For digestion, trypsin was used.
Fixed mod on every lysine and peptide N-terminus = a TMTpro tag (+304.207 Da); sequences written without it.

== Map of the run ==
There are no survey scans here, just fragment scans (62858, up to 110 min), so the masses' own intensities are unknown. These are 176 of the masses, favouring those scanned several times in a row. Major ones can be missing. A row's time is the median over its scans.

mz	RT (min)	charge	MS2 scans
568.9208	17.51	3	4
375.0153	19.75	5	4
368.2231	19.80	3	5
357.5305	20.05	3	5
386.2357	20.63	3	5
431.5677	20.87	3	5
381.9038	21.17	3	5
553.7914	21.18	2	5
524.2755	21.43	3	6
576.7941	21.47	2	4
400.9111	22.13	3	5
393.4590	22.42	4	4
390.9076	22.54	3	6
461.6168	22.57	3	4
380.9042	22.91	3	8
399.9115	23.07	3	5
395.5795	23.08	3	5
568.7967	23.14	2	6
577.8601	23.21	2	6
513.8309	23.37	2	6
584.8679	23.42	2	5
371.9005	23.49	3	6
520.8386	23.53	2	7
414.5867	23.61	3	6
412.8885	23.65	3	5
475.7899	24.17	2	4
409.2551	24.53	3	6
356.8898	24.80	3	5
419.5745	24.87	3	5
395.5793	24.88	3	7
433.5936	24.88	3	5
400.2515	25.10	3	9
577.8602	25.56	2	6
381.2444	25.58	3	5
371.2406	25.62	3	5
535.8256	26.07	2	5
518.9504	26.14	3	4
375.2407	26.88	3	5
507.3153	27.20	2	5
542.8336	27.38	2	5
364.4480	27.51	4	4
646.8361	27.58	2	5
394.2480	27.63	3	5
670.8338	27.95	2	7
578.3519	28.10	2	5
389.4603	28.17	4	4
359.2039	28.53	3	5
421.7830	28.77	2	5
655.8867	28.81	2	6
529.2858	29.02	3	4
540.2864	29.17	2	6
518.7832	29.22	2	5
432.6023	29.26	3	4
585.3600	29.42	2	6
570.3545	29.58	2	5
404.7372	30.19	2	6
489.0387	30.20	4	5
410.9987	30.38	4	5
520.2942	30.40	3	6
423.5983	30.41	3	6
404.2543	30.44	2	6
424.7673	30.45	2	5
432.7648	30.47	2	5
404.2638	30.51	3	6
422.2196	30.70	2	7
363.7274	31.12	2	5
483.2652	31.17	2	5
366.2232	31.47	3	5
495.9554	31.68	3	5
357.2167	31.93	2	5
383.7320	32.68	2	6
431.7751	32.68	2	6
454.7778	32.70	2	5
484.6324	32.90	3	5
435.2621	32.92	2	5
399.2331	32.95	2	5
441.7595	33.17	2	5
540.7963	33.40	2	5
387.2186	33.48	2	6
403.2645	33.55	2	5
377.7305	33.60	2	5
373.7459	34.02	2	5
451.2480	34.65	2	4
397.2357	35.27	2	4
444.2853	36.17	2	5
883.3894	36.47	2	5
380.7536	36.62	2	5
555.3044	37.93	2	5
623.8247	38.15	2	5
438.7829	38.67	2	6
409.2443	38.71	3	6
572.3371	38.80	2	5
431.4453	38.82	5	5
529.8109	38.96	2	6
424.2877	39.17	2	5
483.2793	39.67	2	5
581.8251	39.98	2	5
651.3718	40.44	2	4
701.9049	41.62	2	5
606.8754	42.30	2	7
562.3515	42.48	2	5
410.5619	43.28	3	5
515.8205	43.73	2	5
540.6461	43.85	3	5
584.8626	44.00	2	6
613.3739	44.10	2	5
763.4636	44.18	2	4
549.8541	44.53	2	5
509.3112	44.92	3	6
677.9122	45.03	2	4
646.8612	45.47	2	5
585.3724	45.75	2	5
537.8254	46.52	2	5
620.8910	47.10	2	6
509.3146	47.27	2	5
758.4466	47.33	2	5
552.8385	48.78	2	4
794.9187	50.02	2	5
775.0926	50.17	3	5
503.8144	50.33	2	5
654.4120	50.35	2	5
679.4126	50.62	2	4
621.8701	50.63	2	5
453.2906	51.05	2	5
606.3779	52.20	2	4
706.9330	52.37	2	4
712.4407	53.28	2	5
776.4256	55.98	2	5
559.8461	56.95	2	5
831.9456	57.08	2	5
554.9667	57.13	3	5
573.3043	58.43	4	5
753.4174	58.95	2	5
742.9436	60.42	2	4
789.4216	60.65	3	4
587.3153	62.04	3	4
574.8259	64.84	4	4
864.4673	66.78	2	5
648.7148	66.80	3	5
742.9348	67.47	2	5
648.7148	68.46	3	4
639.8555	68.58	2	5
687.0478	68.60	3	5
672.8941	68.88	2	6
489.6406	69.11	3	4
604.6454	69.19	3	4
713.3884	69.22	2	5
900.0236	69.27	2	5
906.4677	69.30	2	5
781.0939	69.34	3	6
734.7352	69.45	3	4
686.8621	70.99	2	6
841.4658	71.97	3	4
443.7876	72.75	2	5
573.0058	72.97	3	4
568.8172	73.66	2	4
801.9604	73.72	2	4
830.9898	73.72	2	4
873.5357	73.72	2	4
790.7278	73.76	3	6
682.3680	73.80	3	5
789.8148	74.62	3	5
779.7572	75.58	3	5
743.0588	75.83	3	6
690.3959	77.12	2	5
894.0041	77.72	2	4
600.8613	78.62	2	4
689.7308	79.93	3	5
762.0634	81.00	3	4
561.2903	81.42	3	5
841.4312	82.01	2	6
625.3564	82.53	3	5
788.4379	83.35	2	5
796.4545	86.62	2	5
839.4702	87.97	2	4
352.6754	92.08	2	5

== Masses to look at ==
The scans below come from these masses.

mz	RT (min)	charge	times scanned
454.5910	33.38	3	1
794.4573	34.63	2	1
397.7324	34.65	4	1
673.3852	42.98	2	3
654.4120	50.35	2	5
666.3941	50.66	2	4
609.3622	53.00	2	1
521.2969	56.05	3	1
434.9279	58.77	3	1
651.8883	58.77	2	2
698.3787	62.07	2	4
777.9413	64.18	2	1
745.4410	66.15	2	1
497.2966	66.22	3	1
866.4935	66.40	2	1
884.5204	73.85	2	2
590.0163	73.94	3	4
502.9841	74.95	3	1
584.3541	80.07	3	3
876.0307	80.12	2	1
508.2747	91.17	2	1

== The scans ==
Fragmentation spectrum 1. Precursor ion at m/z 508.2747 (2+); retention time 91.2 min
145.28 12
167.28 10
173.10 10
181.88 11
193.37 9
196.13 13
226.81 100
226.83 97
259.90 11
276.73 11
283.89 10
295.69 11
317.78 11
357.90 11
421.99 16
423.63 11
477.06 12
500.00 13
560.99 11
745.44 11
Assigned peaks: no ion series assigned
Proposed peptide: no reliable match

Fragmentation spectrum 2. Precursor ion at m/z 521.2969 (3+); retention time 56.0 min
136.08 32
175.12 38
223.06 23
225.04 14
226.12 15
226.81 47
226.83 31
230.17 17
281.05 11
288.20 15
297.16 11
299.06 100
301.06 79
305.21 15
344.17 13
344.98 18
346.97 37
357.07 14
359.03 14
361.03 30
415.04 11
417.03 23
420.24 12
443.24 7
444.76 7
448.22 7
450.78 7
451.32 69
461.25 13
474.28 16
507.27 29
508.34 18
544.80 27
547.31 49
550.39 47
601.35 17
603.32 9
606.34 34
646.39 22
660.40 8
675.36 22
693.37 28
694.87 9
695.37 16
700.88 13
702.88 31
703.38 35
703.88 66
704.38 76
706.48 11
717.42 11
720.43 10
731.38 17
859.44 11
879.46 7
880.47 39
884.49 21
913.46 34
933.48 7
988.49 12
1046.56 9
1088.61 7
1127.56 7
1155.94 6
Assigned peaks:
175.12 → y1 +R
474.28 → y3 +LW
603.32 → y4 +E
731.38 → y6 +GA
859.44 → y7 +Q
988.49 → y8 +E
444.76 → b5^2
1088.61 → b7 +AE
544.80 → b7^2
601.35 → b8^2 +L
344.17 → y2-17
1127.56 → y9-17
305.21 → tag ion
Proposed peptide: LREQGAELWR (fairly high)

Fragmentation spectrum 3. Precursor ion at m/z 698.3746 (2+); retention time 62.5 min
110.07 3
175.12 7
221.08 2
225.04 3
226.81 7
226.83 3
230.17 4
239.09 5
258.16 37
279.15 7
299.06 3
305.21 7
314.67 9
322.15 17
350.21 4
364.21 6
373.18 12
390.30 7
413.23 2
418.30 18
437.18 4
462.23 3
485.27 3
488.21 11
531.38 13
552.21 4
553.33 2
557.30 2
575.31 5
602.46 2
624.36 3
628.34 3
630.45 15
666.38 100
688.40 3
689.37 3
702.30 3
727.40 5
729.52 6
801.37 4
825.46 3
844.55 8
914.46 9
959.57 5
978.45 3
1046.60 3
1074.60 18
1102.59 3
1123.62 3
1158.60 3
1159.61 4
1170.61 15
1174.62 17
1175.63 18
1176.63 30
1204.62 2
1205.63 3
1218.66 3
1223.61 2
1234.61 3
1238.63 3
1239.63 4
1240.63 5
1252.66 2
Assigned peaks:
175.12 → y1 +R
322.15 → y2 +M[+15.9949]
437.18 → y3 +D
552.21 → y4 +D
978.45 → y8
418.30 → b1 +I
531.38 → b2 +L
630.45 → b3 +V
729.52 → b4 +V
844.55 → b5 +D
959.57 → b6 +D
1074.60 → b7 +D
258.16 → y2-64
373.18 → y3-64
488.21 → y4-64
702.30 → y6-64
801.37 → y7-64
914.46 → y8-64
390.30 → a1
602.46 → a3
1046.60 → a7
666.38 → precursor-64^2
689.37 → precursor-18^2
305.21 → tag ion
Proposed peptide: ILVVDDDM[+15.9949]R (high)
Looks chimeric with: HDAVLEAGGLHIIGTER (3+), giving y4 462.23, b2 557.30, y5 575.31, b3 628.34, y6 688.40, b4 727.40, y7 825.46, y11 1123.62, y12 1252.66

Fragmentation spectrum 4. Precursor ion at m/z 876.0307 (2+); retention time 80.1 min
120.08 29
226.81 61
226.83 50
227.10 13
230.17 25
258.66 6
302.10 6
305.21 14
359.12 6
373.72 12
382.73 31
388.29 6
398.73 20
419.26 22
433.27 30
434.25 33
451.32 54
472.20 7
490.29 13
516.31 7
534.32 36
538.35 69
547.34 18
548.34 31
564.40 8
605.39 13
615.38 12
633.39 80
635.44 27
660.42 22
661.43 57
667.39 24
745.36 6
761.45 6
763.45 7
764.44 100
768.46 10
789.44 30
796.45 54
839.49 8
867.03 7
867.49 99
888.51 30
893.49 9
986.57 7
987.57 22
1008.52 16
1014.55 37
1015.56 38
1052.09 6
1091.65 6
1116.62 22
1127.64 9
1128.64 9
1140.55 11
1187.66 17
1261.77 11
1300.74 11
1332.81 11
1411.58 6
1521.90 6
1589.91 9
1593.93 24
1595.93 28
Assigned peaks:
451.32 → y1 +K
564.40 → y2 +L
635.44 → y3 +A
1091.65 → y7
1261.77 → y9 +GI
1332.81 → y10 +A
419.26 → b1 +N
490.29 → b2 +A
789.44 → b5 +GIE
888.51 → b6 +V
987.57 → b7 +V
1116.62 → b8 +E
1187.66 → b9 +A
1300.74 → b10 +L
761.45 → a5
867.03 → precursor-18^2
305.21 → tag ion
Proposed peptide: NAGIEVVEALK (high)
Looks chimeric with: QTVYAFLGDGEMDEPESK (3+), giving b2 534.32, y2 538.35, b3 633.39, y3 667.39, y4 764.44, b4 796.45, b5 867.49, y5 893.49, y6 1008.52, b6 1014.55, b7 1127.64

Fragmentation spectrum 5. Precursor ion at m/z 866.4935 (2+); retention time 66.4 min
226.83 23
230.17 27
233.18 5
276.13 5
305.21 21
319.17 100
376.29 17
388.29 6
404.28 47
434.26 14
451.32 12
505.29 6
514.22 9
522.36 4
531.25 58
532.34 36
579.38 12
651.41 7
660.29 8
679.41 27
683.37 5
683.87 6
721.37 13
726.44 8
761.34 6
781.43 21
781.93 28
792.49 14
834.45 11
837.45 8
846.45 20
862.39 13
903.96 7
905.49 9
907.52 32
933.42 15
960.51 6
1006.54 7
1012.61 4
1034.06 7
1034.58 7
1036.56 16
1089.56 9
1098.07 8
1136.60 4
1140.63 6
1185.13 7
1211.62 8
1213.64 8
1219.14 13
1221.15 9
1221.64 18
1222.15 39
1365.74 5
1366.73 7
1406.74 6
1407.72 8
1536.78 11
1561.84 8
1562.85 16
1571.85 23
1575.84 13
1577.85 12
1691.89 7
Assigned peaks:
451.32 → y1 +K
522.36 → y2 +A
579.38 → y3 +G
726.44 → y4 +F
434.26 → b1 +E
505.29 → b2 +A
721.37 → b4 +SE
834.45 → b5 +L
905.49 → b6 +A
1006.54 → b7 +T
305.21 → tag ion
Proposed peptide: EASELATFGAK (fairly high)
Looks chimeric with: VQFIDEPVKATTEPDGSR (3+), giving y3 319.17, y5 531.25, b2 532.34, y6 660.29, b3 679.41, y7 761.34, b4 792.49, y8 862.39, b5 907.52, y9 933.42, b6 1036.56, y12 1561.84

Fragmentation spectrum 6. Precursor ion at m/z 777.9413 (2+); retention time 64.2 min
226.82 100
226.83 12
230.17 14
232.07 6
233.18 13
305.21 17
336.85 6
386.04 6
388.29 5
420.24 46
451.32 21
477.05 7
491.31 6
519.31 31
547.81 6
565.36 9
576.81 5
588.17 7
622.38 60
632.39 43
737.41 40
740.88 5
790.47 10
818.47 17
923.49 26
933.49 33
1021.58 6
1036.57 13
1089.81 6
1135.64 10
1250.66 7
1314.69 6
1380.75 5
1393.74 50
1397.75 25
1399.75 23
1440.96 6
Assigned peaks:
451.32 → y1 +K
565.36 → y2 +N
622.38 → y3 +G
737.41 → y4 +N[+0.9840]
923.49 → y5 +W
1036.57 → y6 +I
1135.64 → y7 +V
420.24 → b1 +D
519.31 → b2 +V
632.39 → b3 +I
818.47 → b4 +W
933.49 → b5 +N[+0.9840]
491.31 → a2
790.47 → a4
305.21 → tag ion
Proposed peptide: DVIWN[+0.9840]GNK (high)

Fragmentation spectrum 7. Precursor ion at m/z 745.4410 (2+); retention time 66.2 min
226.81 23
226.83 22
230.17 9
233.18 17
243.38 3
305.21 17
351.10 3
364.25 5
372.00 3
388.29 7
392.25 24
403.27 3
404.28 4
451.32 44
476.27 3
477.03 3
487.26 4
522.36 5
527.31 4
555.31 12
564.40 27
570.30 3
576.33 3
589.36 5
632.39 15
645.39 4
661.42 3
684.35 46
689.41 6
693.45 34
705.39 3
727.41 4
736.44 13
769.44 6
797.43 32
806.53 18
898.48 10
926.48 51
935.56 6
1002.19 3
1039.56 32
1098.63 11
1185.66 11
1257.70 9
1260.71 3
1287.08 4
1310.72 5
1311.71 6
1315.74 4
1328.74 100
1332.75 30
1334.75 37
Assigned peaks:
451.32 → y1 +K
564.40 → y2 +L
693.45 → y3 +E
806.53 → y4 +I
935.56 → y5 +E
1098.63 → y6 +Y
392.25 → b1 +S
555.31 → b2 +Y
684.35 → b3 +E
797.43 → b4 +I
926.48 → b5 +E
1039.56 → b6 +L
364.25 → a1
527.31 → a2
769.44 → a4
898.48 → a5
736.44 → precursor-18^2
305.21 → tag ion
Proposed peptide: SYEIELK (high)

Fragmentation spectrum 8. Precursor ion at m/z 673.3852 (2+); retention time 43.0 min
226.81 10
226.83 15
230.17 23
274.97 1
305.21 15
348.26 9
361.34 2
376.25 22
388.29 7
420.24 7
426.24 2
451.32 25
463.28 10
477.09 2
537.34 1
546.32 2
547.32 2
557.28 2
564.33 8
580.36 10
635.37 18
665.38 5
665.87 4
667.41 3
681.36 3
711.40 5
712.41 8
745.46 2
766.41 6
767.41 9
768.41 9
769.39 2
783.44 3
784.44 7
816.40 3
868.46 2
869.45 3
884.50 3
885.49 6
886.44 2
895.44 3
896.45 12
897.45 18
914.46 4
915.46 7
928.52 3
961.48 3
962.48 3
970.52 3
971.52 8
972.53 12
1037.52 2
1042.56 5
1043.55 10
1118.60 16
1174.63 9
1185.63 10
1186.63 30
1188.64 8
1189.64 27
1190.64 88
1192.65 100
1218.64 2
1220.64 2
Assigned peaks:
451.32 → y1 +K
580.36 → y2 +E
711.40 → y3 +M
970.52 → y6 +STA
376.25 → b1 +A
463.28 → b2 +S
564.33 → b3 +T
635.37 → b4 +A
766.41 → b5 +M
895.44 → b6 +E
546.32 → b3-18
348.26 → a1
305.21 → tag ion
Proposed peptide: ASTAMEK (high)

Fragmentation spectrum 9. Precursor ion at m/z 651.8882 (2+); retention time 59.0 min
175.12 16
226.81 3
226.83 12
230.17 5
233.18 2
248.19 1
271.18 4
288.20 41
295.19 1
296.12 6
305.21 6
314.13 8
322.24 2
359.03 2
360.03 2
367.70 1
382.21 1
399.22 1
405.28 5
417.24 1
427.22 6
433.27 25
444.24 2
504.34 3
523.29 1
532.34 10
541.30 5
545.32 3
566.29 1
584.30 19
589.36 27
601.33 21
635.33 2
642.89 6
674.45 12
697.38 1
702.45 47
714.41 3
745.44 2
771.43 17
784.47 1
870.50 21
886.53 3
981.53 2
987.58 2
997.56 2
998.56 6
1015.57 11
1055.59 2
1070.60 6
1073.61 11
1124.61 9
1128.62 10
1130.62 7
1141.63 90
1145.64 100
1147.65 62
Assigned peaks:
175.12 → y1 +R
288.20 → y2 +L
417.24 → y3 +E
601.33 → y5 +PS
714.41 → y6 +I
771.43 → y7 +G
870.50 → y8 +V
433.27 → b1 +Q
532.34 → b2 +V
589.36 → b3 +G
702.45 → b4 +I
886.53 → b6 +PS
1015.57 → b7 +E
271.18 → y2-17
584.30 → y5-17
697.38 → y6-17
997.56 → b7-18
405.28 → a1
504.34 → a2
674.45 → a4
987.58 → a7
642.89 → precursor-18^2
296.12 → PSE-18 internal
314.13 → PSE internal
427.22 → IPSE internal
305.21 → tag ion
Proposed peptide: QVGIPSELR (high)

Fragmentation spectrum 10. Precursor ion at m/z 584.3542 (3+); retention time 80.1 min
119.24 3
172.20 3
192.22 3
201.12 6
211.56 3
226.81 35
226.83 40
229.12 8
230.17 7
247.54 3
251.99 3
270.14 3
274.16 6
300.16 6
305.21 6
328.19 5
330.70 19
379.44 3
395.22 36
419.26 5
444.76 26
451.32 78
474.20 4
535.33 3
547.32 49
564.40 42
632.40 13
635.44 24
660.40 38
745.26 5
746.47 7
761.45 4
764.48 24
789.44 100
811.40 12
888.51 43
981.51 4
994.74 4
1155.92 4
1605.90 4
The same neutral mass as scan 4, at another charge and at about the same time. Shared peaks include scan 4's b1, b5, b6, y1, y2 and y3.
Assigned peaks:
451.32 → y1 +K
564.40 → y2 +L
635.44 → y3 +A
764.48 → y4 +E
419.26 → b1 +N
547.32 → b3 +AG
660.40 → b4 +I
789.44 → b5 +E
888.51 → b6 +V
746.47 → y4-18
761.45 → a5
201.12 → EV-28 internal
229.12 → EV internal
300.16 → GIE internal
328.19 → EVV internal
305.21 → tag ion
Proposed peptide: NAGIEVVEALK (high)

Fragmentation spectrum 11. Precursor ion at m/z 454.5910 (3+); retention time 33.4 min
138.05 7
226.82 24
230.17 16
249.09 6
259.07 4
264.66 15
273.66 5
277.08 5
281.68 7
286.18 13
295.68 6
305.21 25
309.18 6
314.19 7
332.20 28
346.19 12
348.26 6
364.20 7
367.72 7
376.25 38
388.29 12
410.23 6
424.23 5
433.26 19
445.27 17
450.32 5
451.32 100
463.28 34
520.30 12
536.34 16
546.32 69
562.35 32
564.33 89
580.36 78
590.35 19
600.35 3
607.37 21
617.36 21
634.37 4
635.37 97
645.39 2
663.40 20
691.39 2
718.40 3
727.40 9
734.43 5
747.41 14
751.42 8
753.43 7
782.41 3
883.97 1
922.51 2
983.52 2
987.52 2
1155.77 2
Relative to scan 8, this peptide measures about 16.00 Da heavier. Shared peaks include that scan's b1, b2, b3, b4, y1 and y2. Moved by the same mass: scan 8's y3 to 727.40.
Assigned peaks:
451.32 → y1 +K
580.36 → y2 +E
727.40 → y3 +M[+15.9949]
364.20 → y3^2
376.25 → b1 +A
463.28 → b2 +S
564.33 → b3 +T
635.37 → b4 +A
562.35 → y2-18
281.68 → y2-18^2
663.40 → y3-64
332.20 → y3-64^2
734.43 → y4-64
922.51 → y6-64
445.27 → b2-18
546.32 → b3-18
617.36 → b4-18
718.40 → b5-64
348.26 → a1
536.34 → a3
607.37 → a4
433.26 → precursor-64^3
249.09 → M[+15.9949]E-28 internal
259.07 → M[+15.9949]E-18 internal
277.08 → M[+15.9949]E internal
305.21 → tag ion
Proposed peptide: ASTAM[+15.9949]EK (high)

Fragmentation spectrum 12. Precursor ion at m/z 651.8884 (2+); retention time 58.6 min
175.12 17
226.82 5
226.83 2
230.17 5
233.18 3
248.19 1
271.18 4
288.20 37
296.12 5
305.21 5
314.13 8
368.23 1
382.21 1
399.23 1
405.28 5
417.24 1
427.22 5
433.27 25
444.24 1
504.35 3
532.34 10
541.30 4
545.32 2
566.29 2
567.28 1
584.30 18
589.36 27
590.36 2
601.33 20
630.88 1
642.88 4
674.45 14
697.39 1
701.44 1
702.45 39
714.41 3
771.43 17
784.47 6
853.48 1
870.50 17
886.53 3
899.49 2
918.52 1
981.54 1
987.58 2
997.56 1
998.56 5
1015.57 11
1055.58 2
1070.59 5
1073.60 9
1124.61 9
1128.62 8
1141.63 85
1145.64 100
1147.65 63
Same precursor as scan 9 and at about the same time. The peaks in common include that scan's b7, y1, y2, y3, y5, y6, y7 and y8.
Assigned peaks:
175.12 → y1 +R
288.20 → y2 +L
417.24 → y3 +E
601.33 → y5 +PS
714.41 → y6 +I
771.43 → y7 +G
870.50 → y8 +V
433.27 → b1 +Q
532.34 → b2 +V
589.36 → b3 +G
702.45 → b4 +I
886.53 → b6 +PS
1015.57 → b7 +E
271.18 → y2-17
584.30 → y5-17
697.39 → y6-17
853.48 → y8-17
997.56 → b7-18
405.28 → a1
504.35 → a2
674.45 → a4
987.58 → a7
642.88 → precursor-18^2
296.12 → PSE-18 internal
314.13 → PSE internal
427.22 → IPSE internal
305.21 → tag ion
Proposed peptide: QVGIPSELR (high)

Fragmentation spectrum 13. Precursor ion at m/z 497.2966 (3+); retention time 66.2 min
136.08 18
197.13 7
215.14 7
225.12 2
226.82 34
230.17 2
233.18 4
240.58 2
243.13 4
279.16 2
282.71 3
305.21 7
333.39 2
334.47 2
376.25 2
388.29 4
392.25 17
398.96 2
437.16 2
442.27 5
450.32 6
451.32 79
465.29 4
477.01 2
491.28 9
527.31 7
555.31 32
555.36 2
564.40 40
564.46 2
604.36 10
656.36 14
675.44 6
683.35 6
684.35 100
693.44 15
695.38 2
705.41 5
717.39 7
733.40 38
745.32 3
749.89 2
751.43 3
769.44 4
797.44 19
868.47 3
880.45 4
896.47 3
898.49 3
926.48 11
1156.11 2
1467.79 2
Same neutral mass as scan 7, in a different charge state and at about the same time. Recurring here: scan 7's b1, b2, b3, b4, b5, y1, y2 and y3.
Assigned peaks:
451.32 → y1 +K
564.40 → y2 +L
282.71 → y2^2
693.44 → y3 +E
392.25 → b1 +S
555.31 → b2 +Y
684.35 → b3 +E
797.44 → b4 +I
926.48 → b5 +E
675.44 → y3-18
527.31 → a2
656.36 → a3
769.44 → a4
215.14 → EI-28 internal
225.12 → EI-18 internal
243.13 → EI internal
136.08 → imm(Y)
305.21 → tag ion
Proposed peptide: SYEIELK (high)

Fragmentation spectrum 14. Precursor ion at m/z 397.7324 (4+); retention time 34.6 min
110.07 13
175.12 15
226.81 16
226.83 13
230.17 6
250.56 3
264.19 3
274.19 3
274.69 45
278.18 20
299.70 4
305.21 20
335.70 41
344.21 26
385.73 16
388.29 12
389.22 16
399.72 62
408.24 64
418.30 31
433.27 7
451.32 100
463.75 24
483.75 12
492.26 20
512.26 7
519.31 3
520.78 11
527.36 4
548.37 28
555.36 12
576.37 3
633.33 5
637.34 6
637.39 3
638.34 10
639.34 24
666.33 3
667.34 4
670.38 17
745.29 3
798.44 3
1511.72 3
Assigned peaks:
451.32 → y1 +K
548.37 → y2 +P
274.69 → y2^2
418.30 → b1 +I
555.36 → b2 +H
278.18 → b2^2
670.38 → b3 +D
335.70 → b3^2
798.44 → b4 +Q
399.72 → b4^2
463.75 → b5^2 +Q
492.26 → b6^2 +G
520.78 → b7^2 +G
483.75 → b6-17^2
512.26 → b7-17^2
527.36 → a2
110.07 → imm(H)
305.21 → tag ion
Proposed peptide: IHDQQGGPK (high)

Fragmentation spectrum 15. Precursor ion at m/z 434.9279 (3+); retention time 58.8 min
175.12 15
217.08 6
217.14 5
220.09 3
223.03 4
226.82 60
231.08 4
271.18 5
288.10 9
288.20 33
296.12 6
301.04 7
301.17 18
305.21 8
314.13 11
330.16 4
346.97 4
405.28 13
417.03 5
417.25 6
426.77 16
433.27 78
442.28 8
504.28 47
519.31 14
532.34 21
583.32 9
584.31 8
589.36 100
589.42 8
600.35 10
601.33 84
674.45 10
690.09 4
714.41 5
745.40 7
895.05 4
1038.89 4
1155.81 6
The same neutral mass as scan 9, in a different charge state and at about the same time. Recurring here: scan 9's b1, b2, b3, y1, y2, y3, y5 and y6.
Assigned peaks:
175.12 → y1 +R
288.20 → y2 +L
417.25 → y3 +E
504.28 → y4 +S
601.33 → y5 +P
301.17 → y5^2
714.41 → y6 +I
433.27 → b1 +Q
532.34 → b2 +V
589.36 → b3 +G
271.18 → y2-17
583.32 → y5-18
584.31 → y5-17
405.28 → a1
217.08 → SE internal
296.12 → PSE-18 internal
314.13 → PSE internal
330.16 → SEL internal
305.21 → tag ion
Proposed peptide: QVGIPSELR (high)

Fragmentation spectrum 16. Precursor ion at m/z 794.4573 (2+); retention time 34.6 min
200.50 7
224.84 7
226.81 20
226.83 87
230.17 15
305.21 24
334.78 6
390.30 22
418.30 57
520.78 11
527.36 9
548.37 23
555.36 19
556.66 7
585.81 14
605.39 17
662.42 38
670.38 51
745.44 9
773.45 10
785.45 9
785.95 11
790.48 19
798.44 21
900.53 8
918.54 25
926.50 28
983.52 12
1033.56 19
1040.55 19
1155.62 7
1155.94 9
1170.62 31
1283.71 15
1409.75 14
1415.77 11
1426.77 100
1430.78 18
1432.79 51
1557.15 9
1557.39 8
The same neutral mass as scan 14, at another charge and at about the same time. Recurring here: scan 14's b1, b2, b3, b4, b7^2 and y2.
Assigned peaks:
548.37 → y2 +PK
605.39 → y3 +G
662.42 → y4 +G
790.48 → y5 +Q
918.54 → y6 +Q
1033.56 → y7 +D
1170.62 → y8 +H
585.81 → y8^2
418.30 → b1 +I
555.36 → b2 +H
670.38 → b3 +D
798.44 → b4 +Q
926.50 → b5 +Q
983.52 → b6 +G
1040.55 → b7 +G
520.78 → b7^2
773.45 → y5-17
390.30 → a1
527.36 → a2
785.45 → precursor-18^2
785.95 → precursor-17^2
305.21 → tag ion
Proposed peptide: IHDQQGGPK (high)

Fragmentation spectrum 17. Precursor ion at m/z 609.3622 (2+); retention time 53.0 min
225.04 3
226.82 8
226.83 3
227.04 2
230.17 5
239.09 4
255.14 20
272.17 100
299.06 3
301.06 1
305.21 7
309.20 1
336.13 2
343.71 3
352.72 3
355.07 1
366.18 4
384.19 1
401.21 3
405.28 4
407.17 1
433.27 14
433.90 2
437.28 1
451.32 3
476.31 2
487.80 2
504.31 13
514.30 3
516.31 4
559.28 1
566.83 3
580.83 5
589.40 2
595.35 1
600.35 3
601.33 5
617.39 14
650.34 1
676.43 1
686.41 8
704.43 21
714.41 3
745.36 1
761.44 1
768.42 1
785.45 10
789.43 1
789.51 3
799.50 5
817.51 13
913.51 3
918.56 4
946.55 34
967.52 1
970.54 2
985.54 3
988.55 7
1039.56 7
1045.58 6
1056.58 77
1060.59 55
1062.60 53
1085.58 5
Assigned peaks:
272.17 → y2 +PR
401.21 → y3 +E
514.30 → y4 +L
601.33 → y5 +S
714.41 → y6 +L
785.45 → y7 +A
433.27 → b1 +Q
504.31 → b2 +A
617.39 → b3 +L
704.43 → b4 +S
817.51 → b5 +L
946.55 → b6 +E
255.14 → y2-17
384.19 → y3-17
768.42 → y7-17
686.41 → b4-18
799.50 → b5-18
405.28 → a1
476.31 → a2
589.40 → a3
676.43 → a4
789.51 → a5
918.56 → a6
600.35 → precursor-18^2
305.21 → tag ion
Proposed peptide: QALSLEPR (high)

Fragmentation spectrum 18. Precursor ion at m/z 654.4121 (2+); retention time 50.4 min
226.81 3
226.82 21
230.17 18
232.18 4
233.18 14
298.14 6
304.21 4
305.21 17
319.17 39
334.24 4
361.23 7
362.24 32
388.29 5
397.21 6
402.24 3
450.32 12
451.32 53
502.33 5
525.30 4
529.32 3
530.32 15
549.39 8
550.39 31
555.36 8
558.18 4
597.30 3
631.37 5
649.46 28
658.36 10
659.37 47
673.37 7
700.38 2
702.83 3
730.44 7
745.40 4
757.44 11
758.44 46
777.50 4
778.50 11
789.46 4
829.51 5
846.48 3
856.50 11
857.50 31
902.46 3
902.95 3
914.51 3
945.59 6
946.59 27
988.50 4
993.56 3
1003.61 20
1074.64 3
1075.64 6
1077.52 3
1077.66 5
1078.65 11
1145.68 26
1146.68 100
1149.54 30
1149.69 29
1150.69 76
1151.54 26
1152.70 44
Assigned peaks:
451.32 → y1 +K
550.39 → y2 +V
649.46 → y3 +V
778.50 → y4 +E
946.59 → y6 +PA
362.24 → b1 +G
530.32 → b3 +PA
659.37 → b4 +E
758.44 → b5 +V
857.50 → b6 +V
334.24 → a1
502.33 → a3
631.37 → a4
730.44 → a5
829.51 → a6
298.14 → PAE internal
397.21 → PAEV internal
305.21 → tag ion
Proposed peptide: GPAEVVK (high)

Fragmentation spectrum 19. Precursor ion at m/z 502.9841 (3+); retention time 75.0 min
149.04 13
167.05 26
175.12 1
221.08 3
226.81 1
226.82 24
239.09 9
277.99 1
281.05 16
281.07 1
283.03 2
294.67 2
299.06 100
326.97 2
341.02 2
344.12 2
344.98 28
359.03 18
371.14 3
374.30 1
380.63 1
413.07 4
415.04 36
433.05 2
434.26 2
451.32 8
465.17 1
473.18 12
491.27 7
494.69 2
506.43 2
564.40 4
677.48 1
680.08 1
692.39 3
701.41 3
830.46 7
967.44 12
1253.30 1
Assigned peaks:
451.32 → y1 +K
564.40 → y2 +L
677.48 → y3 +I
434.26 → b1 +E
491.27 → b2 +G
701.41 → b4 +PI
830.46 → b5 +E
Proposed peptide: EGPIEILK (fairly high)

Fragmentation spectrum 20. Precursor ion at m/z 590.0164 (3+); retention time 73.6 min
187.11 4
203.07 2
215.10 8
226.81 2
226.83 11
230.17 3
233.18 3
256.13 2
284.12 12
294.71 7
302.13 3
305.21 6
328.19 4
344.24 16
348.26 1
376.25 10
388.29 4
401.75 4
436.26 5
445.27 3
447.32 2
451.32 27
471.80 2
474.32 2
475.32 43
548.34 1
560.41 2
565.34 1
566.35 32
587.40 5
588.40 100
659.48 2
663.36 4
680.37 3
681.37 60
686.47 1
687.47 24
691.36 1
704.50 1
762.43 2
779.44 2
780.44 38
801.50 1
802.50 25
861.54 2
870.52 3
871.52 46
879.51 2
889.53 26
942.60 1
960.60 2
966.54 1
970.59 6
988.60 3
Assigned peaks:
451.32 → y1 +K
566.35 → y2 +D
681.37 → y3 +D
780.44 → y4 +V
879.51 → y5 +V
966.54 → y6 +S
376.25 → b1 +A
475.32 → b2 +V
588.40 → b3 +L
687.47 → b4 +V
802.50 → b5 +D
889.53 → b6 +S
988.60 → b7 +V
548.34 → y2-18
663.36 → y3-18
762.43 → y4-18
871.52 → b6-18
970.59 → b7-18
348.26 → a1
447.32 → a2
560.41 → a3
659.48 → a4
861.54 → a6
960.60 → a7
187.11 → SV internal
203.07 → DS internal
215.10 → VD internal
284.12 → VDS-18 internal
302.13 → VDS internal
328.19 → LVD internal
305.21 → tag ion
Proposed peptide: AVLVDSVVDDK (high)

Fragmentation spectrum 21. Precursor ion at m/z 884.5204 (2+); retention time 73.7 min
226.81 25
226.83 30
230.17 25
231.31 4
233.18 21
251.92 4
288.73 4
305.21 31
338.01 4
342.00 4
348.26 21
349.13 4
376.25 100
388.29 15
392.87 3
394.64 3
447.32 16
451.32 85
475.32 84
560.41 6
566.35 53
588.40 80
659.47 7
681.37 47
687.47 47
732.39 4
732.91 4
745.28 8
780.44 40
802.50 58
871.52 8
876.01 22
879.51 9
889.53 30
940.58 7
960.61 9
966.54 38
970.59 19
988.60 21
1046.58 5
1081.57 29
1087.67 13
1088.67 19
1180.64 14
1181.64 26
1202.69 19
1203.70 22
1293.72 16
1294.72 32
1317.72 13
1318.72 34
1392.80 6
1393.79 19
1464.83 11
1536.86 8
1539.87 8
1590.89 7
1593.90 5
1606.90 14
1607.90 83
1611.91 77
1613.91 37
The same neutral mass as scan 20, at another charge and at about the same time. Shared peaks include that scan's b6, b7, y1, y2, y3, y4, y5 and y6.
Assigned peaks:
451.32 → y1 +K
566.35 → y2 +D
681.37 → y3 +D
780.44 → y4 +V
879.51 → y5 +V
966.54 → y6 +S
1081.57 → y7 +D
1180.64 → y8 +V
1293.72 → y9 +L
376.25 → b1 +A
475.32 → b2 +V
588.40 → b3 +L
687.47 → b4 +V
802.50 → b5 +D
889.53 → b6 +S
988.60 → b7 +V
1087.67 → b8 +V
1202.69 → b9 +D
1317.72 → b10 +D
871.52 → b6-18
970.59 → b7-18
348.26 → a1
447.32 → a2
560.41 → a3
960.61 → a7
876.01 → precursor-17^2
305.21 → tag ion
1203.70 → b9 13C
Proposed peptide: AVLVDSVVDDK (high)

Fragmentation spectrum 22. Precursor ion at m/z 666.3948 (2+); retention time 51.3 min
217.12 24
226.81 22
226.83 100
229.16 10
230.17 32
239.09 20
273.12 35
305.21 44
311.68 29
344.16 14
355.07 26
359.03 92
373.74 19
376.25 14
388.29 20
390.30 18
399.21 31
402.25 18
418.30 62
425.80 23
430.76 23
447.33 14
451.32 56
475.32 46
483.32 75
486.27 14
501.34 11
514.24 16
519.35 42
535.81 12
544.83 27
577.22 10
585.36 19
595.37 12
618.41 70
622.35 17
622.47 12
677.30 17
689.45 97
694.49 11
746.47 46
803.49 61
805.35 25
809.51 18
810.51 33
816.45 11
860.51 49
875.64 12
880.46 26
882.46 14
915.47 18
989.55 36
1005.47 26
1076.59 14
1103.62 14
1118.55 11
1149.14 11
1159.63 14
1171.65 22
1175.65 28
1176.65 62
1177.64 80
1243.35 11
Assigned peaks: no ion series assigned
Proposed peptide: not identified

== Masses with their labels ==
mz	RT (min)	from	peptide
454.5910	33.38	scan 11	ASTAM[+15.9949]EK
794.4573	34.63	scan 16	IHDQQGGPK
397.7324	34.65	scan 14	IHDQQGGPK
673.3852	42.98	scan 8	ASTAMEK
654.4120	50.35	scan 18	GPAEVVK
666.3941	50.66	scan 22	unlabelled
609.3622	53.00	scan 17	QALSLEPR
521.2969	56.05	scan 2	LREQGAELWR
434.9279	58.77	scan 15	QVGIPSELR
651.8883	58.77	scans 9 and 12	QVGIPSELR
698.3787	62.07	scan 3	ILVVDDDM[+15.9949]R
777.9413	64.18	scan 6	DVIWN[+0.9840]GNK
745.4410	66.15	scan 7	SYEIELK
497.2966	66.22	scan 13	SYEIELK
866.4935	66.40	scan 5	EASELATFGAK
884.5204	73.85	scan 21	AVLVDSVVDDK
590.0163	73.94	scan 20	AVLVDSVVDDK
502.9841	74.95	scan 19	EGPIEILK
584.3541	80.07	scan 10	NAGIEVVEALK
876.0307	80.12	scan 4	NAGIEVVEALK
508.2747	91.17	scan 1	unlabelled